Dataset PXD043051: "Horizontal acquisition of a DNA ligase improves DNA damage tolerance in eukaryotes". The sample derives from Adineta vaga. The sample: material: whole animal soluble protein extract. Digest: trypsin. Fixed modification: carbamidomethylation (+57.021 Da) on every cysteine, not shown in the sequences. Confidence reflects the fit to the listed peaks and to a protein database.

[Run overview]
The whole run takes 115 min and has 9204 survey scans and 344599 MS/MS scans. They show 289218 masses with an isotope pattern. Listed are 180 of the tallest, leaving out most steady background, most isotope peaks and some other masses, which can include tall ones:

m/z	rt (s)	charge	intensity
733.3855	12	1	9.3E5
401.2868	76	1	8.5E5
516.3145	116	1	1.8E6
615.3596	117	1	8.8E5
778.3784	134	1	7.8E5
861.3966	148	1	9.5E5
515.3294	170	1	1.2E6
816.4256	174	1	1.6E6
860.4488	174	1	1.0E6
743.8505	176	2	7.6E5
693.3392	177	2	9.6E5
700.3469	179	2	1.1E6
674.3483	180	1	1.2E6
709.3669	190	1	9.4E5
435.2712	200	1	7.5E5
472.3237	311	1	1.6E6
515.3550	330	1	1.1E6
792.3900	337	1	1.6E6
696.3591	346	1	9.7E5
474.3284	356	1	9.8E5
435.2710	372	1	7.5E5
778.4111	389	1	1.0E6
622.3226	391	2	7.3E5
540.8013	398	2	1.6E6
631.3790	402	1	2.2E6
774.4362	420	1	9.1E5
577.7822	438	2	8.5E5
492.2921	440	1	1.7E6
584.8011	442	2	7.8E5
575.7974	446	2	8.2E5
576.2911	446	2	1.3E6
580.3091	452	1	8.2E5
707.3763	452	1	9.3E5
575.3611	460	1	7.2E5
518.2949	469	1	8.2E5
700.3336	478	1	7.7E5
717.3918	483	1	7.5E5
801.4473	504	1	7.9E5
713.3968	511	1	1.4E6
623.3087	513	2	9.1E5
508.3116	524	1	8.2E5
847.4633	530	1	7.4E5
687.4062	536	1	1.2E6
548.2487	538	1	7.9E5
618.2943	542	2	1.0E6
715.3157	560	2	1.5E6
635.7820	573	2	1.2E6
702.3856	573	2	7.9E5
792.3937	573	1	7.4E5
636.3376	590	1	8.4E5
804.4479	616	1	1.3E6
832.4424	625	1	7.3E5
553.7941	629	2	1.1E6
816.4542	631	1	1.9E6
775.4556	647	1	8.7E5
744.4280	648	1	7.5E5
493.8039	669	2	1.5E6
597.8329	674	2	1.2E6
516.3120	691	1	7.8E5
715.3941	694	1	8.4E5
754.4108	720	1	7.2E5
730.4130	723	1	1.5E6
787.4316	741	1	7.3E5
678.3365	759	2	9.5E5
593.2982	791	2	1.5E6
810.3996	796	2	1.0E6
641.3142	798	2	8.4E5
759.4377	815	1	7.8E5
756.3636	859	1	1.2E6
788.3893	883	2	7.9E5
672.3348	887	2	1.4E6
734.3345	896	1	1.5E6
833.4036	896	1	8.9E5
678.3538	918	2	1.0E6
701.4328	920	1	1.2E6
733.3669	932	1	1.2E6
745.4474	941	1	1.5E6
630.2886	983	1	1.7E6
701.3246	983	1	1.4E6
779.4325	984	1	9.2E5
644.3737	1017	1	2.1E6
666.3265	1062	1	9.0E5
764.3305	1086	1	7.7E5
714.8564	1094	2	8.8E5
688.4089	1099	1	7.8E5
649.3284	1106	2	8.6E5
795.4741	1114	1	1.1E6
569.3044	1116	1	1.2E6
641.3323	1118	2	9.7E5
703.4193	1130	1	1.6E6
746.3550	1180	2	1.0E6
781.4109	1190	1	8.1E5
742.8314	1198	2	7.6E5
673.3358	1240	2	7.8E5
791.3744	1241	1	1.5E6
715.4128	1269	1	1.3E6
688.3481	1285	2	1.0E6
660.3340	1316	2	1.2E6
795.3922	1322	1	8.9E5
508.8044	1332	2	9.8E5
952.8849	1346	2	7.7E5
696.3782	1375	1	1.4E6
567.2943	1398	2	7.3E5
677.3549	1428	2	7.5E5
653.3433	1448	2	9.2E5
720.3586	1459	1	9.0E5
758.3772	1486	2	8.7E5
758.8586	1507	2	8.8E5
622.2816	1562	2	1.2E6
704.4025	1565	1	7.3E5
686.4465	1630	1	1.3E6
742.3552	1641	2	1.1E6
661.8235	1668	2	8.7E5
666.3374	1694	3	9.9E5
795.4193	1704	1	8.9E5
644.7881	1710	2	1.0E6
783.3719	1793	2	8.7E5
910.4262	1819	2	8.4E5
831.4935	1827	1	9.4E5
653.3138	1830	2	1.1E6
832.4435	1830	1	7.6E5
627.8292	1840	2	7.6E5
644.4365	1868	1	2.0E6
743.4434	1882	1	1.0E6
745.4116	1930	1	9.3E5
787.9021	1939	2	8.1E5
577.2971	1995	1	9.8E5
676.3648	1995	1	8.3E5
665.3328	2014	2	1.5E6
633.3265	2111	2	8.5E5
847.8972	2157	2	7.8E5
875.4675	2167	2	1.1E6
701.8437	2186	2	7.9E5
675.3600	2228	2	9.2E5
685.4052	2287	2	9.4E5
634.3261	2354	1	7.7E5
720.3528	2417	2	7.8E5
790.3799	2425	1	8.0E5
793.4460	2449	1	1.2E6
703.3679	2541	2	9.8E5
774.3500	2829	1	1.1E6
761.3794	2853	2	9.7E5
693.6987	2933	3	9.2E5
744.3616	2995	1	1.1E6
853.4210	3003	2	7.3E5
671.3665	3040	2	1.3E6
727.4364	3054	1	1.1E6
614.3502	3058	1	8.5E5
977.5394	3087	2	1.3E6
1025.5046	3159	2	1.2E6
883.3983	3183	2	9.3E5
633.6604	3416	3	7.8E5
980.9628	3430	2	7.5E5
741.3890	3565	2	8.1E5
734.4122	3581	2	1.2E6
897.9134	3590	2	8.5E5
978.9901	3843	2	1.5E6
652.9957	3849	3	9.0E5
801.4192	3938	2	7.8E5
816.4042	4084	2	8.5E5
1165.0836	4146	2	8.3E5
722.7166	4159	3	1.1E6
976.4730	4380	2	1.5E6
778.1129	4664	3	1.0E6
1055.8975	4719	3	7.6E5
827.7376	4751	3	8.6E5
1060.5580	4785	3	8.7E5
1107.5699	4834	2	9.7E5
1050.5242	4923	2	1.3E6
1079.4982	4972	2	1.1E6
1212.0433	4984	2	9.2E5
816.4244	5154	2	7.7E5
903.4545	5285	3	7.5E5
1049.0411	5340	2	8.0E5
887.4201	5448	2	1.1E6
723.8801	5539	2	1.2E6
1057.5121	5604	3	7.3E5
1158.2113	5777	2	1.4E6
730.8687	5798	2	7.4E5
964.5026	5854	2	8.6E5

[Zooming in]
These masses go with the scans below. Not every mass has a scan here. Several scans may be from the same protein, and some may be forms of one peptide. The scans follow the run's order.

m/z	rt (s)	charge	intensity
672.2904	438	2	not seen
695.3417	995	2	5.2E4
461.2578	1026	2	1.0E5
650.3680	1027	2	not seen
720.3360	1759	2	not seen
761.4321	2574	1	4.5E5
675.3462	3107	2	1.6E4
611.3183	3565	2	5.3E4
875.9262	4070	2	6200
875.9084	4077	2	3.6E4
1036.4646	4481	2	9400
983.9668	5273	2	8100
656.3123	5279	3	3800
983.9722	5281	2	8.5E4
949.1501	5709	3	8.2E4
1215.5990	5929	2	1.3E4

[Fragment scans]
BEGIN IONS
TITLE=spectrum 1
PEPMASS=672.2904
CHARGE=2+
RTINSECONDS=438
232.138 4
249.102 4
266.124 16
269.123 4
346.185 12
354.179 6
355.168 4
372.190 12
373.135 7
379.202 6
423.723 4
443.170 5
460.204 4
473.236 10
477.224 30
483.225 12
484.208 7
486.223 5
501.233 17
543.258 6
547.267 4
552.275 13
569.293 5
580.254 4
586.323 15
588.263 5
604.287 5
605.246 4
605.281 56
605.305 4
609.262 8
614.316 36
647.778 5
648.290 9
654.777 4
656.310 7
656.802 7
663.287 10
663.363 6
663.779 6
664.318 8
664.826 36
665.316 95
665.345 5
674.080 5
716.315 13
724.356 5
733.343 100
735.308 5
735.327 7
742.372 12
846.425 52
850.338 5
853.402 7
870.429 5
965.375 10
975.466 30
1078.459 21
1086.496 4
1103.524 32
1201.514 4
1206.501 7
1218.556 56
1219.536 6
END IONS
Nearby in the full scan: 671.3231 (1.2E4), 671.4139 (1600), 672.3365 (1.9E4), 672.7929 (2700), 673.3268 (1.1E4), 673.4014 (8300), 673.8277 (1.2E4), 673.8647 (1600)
First choice: no reliable match

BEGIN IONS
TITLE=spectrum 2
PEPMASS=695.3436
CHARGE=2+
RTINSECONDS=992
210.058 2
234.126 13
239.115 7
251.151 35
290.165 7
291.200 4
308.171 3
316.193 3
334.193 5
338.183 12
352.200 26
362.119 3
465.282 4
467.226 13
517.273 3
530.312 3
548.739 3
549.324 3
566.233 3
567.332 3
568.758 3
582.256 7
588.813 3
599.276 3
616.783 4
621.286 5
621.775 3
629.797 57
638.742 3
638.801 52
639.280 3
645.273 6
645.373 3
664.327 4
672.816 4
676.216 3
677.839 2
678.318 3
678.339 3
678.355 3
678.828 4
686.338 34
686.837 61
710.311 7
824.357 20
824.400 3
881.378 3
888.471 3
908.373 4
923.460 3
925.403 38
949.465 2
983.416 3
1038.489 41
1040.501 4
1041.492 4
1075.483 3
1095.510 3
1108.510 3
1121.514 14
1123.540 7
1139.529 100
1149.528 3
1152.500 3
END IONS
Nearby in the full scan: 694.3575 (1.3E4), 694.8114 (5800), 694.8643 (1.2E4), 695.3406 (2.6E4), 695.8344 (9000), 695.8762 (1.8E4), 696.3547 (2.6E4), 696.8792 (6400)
First choice: IHTLTNQDEYR
Estimated confidence: 0.99
Protein: Fibrinogen C-terminal domain-containing protein (BJG266_LOCUS19465, A0A815KYN3, Adineta steineri)
Interpreted peaks:
338.183 y2
467.226 y3
582.256 y4
710.311 y5
824.357 y6
925.403 y7
1038.489 y8
1139.529 y9
638.801 y10²⁺
251.151 b2
352.200 b3
465.282 b4
923.460 b8
908.373 y7-NH3
1121.514 y9-H2O
629.797 y10-H2O²⁺
599.276 b10-H2O²⁺
686.338 parent-H2O²⁺
686.837 parent-NH3²⁺
239.115 internal HT

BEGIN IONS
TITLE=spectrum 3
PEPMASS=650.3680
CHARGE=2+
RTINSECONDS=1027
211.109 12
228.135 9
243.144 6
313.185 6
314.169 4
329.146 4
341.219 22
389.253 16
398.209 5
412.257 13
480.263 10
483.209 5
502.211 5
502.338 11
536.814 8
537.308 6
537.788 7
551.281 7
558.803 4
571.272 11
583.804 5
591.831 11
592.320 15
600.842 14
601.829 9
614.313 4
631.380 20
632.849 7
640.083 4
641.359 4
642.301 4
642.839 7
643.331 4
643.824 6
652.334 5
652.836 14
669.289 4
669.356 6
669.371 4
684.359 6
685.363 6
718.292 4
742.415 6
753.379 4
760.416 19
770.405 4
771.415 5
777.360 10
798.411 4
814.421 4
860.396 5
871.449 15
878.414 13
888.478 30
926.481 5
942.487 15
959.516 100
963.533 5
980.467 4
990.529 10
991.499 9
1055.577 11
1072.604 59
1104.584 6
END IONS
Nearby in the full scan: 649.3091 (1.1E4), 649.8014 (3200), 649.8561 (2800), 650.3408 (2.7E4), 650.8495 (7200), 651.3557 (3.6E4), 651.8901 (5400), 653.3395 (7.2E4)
First choice: VQIAQEELNKK
Estimated confidence: 0.99
Protein: A-kinase anchor protein 17A (IZO911_LOCUS8300, A0A813UPT3, Adineta steineri)
Interpreted peaks:
389.253 y3
502.338 y4
631.380 y5
760.416 y6
888.478 y7
959.516 y8
480.263 y8²⁺
1072.604 y9
600.842 y10²⁺
228.135 b2
341.219 b3
412.257 b4
669.356 b6
798.411 b7
742.415 y6-H2O
871.449 y7-NH3
942.487 y8-NH3
1055.577 y9-NH3
591.831 y10-H2O²⁺
592.320 y10-NH3²⁺
211.109 b2-NH3
652.334 b6-NH3
770.405 a7
641.359 parent-H2O²⁺
243.144 internal NK
313.185 internal QIA
329.146 internal AQE

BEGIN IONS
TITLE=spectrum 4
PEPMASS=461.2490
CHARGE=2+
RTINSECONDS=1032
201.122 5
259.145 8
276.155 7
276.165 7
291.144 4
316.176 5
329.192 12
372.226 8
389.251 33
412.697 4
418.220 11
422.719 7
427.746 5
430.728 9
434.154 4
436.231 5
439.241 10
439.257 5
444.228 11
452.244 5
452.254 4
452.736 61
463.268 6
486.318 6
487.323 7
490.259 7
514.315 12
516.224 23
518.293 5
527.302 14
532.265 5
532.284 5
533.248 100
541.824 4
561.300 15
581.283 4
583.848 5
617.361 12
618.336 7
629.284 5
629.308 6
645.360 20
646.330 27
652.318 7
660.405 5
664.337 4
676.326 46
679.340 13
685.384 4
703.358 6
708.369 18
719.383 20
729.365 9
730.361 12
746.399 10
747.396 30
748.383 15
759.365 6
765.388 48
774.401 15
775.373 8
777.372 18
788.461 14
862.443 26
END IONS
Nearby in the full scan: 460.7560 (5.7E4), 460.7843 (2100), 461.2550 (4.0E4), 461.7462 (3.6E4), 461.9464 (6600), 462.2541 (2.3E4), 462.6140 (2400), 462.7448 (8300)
First choice: RGFGDLTR
Estimated confidence: 0.99
Protein: Fibrinogen C-terminal domain-containing protein (BJG266_LOCUS19465, A0A815KYN3, Adineta steineri)
Interpreted peaks:
276.165 y2
389.251 y3
561.300 y5
708.369 y6
765.388 y7
418.220 b4
533.248 b5
646.330 b6
372.226 y3-NH3
516.224 b5-NH3
629.308 b6-NH3
729.365 b7-H2O
618.336 a6
452.244 parent-H2O²⁺
452.736 parent-NH3²⁺

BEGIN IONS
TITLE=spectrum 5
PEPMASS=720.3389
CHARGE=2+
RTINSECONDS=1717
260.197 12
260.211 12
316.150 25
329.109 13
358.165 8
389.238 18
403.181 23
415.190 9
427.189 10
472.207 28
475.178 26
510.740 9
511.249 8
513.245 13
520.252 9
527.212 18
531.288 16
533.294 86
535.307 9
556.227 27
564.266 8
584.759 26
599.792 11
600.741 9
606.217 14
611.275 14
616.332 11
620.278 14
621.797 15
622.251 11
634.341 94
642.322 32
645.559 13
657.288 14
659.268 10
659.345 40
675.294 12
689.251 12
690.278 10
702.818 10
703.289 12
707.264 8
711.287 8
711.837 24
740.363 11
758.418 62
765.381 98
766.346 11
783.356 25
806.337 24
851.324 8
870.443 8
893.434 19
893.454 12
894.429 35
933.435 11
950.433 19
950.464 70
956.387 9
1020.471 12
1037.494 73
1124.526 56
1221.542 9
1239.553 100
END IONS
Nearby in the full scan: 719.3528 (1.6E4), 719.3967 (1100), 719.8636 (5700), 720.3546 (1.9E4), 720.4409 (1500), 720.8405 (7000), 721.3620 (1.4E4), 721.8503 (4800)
First choice: SIDSSGQMTGSELK
Estimated confidence: 0.99
Protein: Uncharacterized protein (XAT740_LOCUS22378, A0A814ULR2, Adineta ricciae)
Interpreted peaks:
260.197 y2
389.238 y3
533.294 y5
634.341 y6
765.381 y7
893.434 y8
950.464 y9
1037.494 y10
1124.526 y11
1239.553 y12
620.278 y12²⁺
316.150 b3
403.181 b4
675.294 b7
806.337 b8
616.332 y6-H2O
933.435 y9-NH3
1020.471 y10-NH3
510.740 y10-NH3²⁺
1221.542 y12-H2O
611.275 y12-H2O²⁺
472.207 b5-H2O
657.288 b7-H2O

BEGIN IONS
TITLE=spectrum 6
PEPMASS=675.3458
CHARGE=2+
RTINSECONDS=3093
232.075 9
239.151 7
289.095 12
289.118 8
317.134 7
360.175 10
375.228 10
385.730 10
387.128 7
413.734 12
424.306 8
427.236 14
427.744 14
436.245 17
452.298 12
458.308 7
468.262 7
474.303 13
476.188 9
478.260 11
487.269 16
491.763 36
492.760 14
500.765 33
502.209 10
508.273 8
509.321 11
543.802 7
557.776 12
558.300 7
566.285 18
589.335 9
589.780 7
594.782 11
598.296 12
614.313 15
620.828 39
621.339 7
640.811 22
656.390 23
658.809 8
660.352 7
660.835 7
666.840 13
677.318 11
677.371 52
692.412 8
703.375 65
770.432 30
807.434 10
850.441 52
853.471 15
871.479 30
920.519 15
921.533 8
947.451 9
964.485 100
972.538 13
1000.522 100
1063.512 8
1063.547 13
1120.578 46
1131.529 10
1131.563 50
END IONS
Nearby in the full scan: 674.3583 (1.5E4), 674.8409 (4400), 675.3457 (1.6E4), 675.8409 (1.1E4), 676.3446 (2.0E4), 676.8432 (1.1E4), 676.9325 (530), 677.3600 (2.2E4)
First choice: VRPVGFNTEMLS
Estimated confidence: 0.99
Protein: Fibrinogen C-terminal domain-containing protein (BJG266_LOCUS19465, A0A815KYN3, Adineta steineri)
Interpreted peaks:
452.298 b4
509.321 b5
656.390 b6
770.432 b7
871.479 b8
436.245 b8²⁺
1000.522 b9
500.765 b9²⁺
1131.563 b10
566.285 b10²⁺
239.151 b2-NH3
853.471 b8-H2O
427.236 b8-H2O²⁺
491.763 b9-H2O²⁺
557.776 b10-NH3²⁺
614.313 b11-NH3²⁺
424.306 a4
666.840 parent-NH3²⁺

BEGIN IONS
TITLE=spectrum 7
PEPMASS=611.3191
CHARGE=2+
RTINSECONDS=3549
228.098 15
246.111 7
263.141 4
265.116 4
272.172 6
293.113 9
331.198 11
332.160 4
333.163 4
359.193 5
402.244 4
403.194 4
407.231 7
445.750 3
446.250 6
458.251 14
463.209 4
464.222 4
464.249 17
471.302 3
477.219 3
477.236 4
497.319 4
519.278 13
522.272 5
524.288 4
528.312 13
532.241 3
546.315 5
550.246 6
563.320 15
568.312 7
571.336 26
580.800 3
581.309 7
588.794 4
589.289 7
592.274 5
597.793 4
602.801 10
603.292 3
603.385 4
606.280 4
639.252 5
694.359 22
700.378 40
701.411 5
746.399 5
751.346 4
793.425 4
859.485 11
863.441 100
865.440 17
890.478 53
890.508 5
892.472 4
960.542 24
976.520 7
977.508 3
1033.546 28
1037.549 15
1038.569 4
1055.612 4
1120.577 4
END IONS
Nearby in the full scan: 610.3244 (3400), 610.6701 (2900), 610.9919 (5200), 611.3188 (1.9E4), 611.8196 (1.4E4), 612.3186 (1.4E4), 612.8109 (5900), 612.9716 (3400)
First choice: TSGIYEIWPR
Estimated confidence: 0.99
Protein: Fibrinogen C-terminal domain-containing protein (BJG266_LOCUS19465, A0A815KYN3, Adineta steineri)
Interpreted peaks:
272.172 y2
458.251 y3
571.336 y4
700.378 y5
863.441 y6
976.520 y7
1033.546 y8
1120.577 y9
246.111 b3
359.193 b4
228.098 b3-H2O
331.198 a4
602.801 parent-NH3²⁺
519.278 internal IYEI
592.274 internal YEIW
Looks chimeric with: SPFPVMVGPYK [z=2] - b3 332.160, y3 407.231, y4 464.249, y5 563.320, y6 694.359, y7 793.425, y8 890.478, y9 1037.549

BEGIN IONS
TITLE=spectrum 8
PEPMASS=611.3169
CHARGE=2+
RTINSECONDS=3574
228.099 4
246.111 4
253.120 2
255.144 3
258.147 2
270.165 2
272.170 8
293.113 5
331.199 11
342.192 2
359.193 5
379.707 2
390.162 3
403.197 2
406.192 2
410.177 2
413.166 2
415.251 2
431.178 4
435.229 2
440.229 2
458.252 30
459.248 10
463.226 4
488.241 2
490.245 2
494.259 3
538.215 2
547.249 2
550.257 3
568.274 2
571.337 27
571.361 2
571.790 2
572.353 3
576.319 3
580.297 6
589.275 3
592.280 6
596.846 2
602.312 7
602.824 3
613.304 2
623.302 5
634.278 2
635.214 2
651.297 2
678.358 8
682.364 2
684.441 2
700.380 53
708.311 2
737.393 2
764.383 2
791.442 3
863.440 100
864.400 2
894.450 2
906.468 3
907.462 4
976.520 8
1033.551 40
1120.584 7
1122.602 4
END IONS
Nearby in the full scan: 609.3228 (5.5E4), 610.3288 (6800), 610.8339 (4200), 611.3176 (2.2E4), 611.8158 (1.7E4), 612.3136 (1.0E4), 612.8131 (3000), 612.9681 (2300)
The same precursor as scan 7 and at about the same time. Shared peaks include scan 7's y2, y3, y4, y5, y6, y7, y8 and y9.
First choice: TSGIYEIWPR
Estimated confidence: 0.99
Protein: Fibrinogen C-terminal domain-containing protein (BJG266_LOCUS19465, A0A815KYN3, Adineta steineri)
Interpreted peaks:
272.170 y2
458.252 y3
571.337 y4
700.380 y5
863.440 y6
976.520 y7
1033.551 y8
1120.584 y9
246.111 b3
359.193 b4
651.297 b6
764.383 b7
255.144 y2-NH3
682.364 y5-H2O
228.099 b3-H2O
331.199 a4
623.302 a6
602.312 parent-H2O²⁺
258.147 internal SGI
293.113 internal YE
592.280 internal YEIW

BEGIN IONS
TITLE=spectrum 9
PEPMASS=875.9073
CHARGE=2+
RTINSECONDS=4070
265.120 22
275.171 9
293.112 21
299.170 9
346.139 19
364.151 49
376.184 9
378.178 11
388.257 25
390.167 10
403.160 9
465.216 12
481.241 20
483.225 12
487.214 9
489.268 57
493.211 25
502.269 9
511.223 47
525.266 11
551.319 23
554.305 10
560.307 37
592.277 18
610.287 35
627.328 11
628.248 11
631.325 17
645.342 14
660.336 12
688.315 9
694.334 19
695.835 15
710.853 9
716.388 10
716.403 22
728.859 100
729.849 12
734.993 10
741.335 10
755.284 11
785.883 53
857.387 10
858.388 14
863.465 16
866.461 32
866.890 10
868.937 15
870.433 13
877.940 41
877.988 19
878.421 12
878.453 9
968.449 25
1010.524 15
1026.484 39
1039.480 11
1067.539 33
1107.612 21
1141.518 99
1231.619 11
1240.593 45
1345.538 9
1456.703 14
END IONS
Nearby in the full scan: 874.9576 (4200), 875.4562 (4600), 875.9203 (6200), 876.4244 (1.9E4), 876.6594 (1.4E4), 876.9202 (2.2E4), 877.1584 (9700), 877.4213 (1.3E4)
First choice: not identified

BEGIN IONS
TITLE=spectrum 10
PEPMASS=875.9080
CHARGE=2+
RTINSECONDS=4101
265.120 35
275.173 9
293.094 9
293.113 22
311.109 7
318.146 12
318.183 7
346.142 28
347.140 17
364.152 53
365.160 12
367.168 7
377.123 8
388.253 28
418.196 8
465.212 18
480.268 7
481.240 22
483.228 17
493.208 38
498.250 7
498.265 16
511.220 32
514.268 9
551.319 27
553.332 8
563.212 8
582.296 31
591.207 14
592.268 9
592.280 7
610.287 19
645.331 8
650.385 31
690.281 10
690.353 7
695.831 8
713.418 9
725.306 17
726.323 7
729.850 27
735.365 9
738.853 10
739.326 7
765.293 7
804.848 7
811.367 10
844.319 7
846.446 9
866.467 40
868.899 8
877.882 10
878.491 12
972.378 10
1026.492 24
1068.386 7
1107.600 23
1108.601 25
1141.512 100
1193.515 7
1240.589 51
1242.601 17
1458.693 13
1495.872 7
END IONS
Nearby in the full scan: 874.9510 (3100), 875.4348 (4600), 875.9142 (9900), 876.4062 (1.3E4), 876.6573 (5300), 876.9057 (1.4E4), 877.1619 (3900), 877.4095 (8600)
First choice: no confident match

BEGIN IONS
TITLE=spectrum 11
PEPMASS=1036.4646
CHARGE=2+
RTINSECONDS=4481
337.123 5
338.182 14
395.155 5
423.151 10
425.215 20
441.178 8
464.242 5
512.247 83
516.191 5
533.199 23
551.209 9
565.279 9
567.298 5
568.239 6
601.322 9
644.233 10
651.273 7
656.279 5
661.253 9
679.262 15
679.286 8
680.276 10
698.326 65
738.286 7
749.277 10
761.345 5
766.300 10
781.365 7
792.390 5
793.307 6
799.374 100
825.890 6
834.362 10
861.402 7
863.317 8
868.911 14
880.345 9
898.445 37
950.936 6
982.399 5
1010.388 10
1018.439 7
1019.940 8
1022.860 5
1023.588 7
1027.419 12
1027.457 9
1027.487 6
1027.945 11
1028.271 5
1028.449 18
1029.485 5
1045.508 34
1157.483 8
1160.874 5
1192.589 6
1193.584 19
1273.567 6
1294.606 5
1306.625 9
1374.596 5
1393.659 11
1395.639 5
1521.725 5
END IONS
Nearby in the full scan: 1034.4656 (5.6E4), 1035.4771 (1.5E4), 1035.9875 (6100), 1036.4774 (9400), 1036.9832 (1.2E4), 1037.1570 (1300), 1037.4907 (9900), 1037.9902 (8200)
First choice: no reliable match

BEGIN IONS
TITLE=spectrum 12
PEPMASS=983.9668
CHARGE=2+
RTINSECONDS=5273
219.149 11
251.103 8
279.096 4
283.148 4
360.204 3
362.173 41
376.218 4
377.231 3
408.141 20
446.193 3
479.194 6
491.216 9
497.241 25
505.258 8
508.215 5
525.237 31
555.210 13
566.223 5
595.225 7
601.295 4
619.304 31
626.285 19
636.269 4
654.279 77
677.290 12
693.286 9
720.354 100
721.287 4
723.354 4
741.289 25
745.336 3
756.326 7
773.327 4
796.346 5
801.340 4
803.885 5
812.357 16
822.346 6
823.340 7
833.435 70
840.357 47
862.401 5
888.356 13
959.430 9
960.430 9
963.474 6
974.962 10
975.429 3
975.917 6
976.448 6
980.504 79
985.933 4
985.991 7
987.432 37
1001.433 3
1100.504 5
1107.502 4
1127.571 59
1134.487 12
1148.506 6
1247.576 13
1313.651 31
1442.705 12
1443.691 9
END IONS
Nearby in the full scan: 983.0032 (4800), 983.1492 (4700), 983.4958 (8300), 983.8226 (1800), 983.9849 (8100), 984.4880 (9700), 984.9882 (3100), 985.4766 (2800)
First choice: FVDYEWFFITNEQTK
Estimated confidence: 0.99
Protein: a variant or close relative of Fibrinogen C-terminal domain-containing protein (BJG266_LOCUS19465, A0A815KYN3, Adineta steineri)
Interpreted peaks:
376.218 y3
505.258 y4
619.304 y5
720.354 y6
833.435 y7
980.504 y8
1127.571 y9
1313.651 y10
1442.705 y11
362.173 b3
525.237 b4
654.279 b5
840.357 b6
987.432 b7
1134.487 b8
1247.576 b9
601.295 y5-H2O
963.474 y8-NH3
636.269 b5-H2O
822.346 b6-H2O
219.149 a2
497.241 a4
626.285 a5
812.357 a6
959.430 a7
974.962 parent-H2O²⁺
251.103 internal DY-CO
279.096 internal DY
408.141 internal DYE
479.194 internal YEW
960.430 a7 M+1

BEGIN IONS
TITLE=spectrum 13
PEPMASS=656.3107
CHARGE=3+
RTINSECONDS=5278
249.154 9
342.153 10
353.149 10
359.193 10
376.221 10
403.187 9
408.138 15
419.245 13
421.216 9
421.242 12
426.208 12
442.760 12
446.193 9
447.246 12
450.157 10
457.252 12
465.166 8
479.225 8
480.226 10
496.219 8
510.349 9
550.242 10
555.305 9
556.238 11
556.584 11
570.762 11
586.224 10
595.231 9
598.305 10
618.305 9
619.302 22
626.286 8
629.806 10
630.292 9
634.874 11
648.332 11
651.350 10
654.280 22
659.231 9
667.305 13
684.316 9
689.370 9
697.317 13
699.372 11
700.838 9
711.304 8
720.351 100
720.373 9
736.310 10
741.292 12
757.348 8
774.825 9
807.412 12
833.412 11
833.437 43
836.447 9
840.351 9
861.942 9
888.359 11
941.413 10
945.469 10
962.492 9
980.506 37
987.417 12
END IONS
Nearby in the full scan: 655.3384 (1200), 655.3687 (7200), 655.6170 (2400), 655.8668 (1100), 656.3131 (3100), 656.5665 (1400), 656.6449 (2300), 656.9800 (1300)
The same neutral mass as scan 12, at another charge and at about the same time. Shared peaks include that scan's b5, b6, b7, y3, y5, y6, y7 and y8.
First choice: FVDYEWFFITNEQTK
Estimated confidence: 0.99
Protein: a variant or close relative of Fibrinogen C-terminal domain-containing protein (BJG266_LOCUS19465, A0A815KYN3, Adineta steineri)
Interpreted peaks:
376.221 y3
619.302 y5
720.351 y6
833.437 y7
980.506 y8
654.280 b5
840.351 b6
987.417 b7
359.193 y3-NH3
962.492 y8-H2O
648.332 y10-H2O²⁺
626.286 a5
408.138 internal DYE

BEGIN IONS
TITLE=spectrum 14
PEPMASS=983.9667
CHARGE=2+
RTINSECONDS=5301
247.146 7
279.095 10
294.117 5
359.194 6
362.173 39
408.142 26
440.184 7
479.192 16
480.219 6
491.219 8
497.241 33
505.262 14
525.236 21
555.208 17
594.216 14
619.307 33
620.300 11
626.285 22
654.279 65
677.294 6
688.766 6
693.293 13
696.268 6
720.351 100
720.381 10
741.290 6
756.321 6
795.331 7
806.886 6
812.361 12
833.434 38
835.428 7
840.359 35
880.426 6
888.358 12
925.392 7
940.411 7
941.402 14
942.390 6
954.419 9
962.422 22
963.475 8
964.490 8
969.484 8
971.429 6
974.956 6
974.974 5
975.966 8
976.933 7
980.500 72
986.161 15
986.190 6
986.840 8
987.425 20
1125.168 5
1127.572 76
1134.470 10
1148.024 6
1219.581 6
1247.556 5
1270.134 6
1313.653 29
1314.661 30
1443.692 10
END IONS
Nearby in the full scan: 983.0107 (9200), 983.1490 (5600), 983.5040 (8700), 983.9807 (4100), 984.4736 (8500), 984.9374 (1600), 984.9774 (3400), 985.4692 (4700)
The same precursor as scan 12 and at about the same time. The peaks in common include that scan's b7, y4, y5, y6, y7, y8, y9 and y10.
First choice: FVDYEWFFITNEQTK
Estimated confidence: 0.99
Protein: a variant or close relative of Fibrinogen C-terminal domain-containing protein (BJG266_LOCUS19465, A0A815KYN3, Adineta steineri)
Interpreted peaks:
505.262 y4
619.307 y5
720.351 y6
833.434 y7
980.500 y8
1127.572 y9
1313.653 y10
247.146 b2
362.173 b3
525.236 b4
654.279 b5
840.359 b6
987.425 b7
359.194 y3-NH3
963.475 y8-NH3
497.241 a4
626.285 a5
812.361 a6
974.956 parent-H2O²⁺
279.095 internal DY
408.142 internal DYE
479.192 internal YEW
594.216 internal DYEW
1314.661 y10 M+1

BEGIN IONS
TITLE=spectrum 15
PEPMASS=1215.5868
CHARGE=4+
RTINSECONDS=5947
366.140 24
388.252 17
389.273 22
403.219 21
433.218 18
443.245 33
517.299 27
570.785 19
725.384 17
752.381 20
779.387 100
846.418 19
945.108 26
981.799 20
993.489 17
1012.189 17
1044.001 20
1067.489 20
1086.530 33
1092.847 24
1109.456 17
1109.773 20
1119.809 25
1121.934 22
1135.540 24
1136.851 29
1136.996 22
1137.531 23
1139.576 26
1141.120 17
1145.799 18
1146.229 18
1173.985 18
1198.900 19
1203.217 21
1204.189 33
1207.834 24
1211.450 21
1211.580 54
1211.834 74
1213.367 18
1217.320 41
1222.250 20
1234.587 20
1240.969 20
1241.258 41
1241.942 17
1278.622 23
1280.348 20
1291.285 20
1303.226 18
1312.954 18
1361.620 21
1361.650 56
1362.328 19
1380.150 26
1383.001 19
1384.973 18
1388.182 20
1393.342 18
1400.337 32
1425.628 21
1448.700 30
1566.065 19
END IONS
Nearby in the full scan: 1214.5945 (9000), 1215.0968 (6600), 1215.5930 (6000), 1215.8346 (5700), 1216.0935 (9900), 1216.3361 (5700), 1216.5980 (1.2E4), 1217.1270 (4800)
First choice: no confident match

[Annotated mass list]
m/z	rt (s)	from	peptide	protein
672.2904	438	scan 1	unknown	-
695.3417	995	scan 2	IHTLTNQDEYR	Fibrinogen C-terminal domain-containing protein (A0A815KYN3)
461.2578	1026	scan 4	RGFGDLTR	Fibrinogen C-terminal domain-containing protein (A0A815KYN3)
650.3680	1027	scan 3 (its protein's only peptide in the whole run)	VQIAQEELNKK	A-kinase anchor protein 17A (A0A813UPT3) (rests on one peptide)
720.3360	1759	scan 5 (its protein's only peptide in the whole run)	SIDSSGQMTGSELK	Uncharacterized protein (A0A814ULR2) (rests on one peptide)
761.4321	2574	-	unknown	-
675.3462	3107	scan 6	VRPVGFNTEMLS	Fibrinogen C-terminal domain-containing protein (A0A815KYN3)
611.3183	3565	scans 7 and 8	TSGIYEIWPR	Fibrinogen C-terminal domain-containing protein (A0A815KYN3)
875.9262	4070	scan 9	unknown	-
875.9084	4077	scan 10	unknown	-
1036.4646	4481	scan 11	unknown	-
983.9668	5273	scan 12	FVDYEWFFITNEQTK	a variant or close relative of Fibrinogen C-terminal domain-containing protein (A0A815KYN3)
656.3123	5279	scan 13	FVDYEWFFITNEQTK	a variant or close relative of Fibrinogen C-terminal domain-containing protein (A0A815KYN3)
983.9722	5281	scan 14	FVDYEWFFITNEQTK	a variant or close relative of Fibrinogen C-terminal domain-containing protein (A0A815KYN3)
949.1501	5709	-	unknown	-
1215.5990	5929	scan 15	unknown	-

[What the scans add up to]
- Scans 2, 4, 6, 7, 8, 12, 13 and 14: 5 peptides of Fibrinogen C-terminal domain-containing protein (BJG266_LOCUS19465, A0A815KYN3, Adineta steineri) or of its close relatives.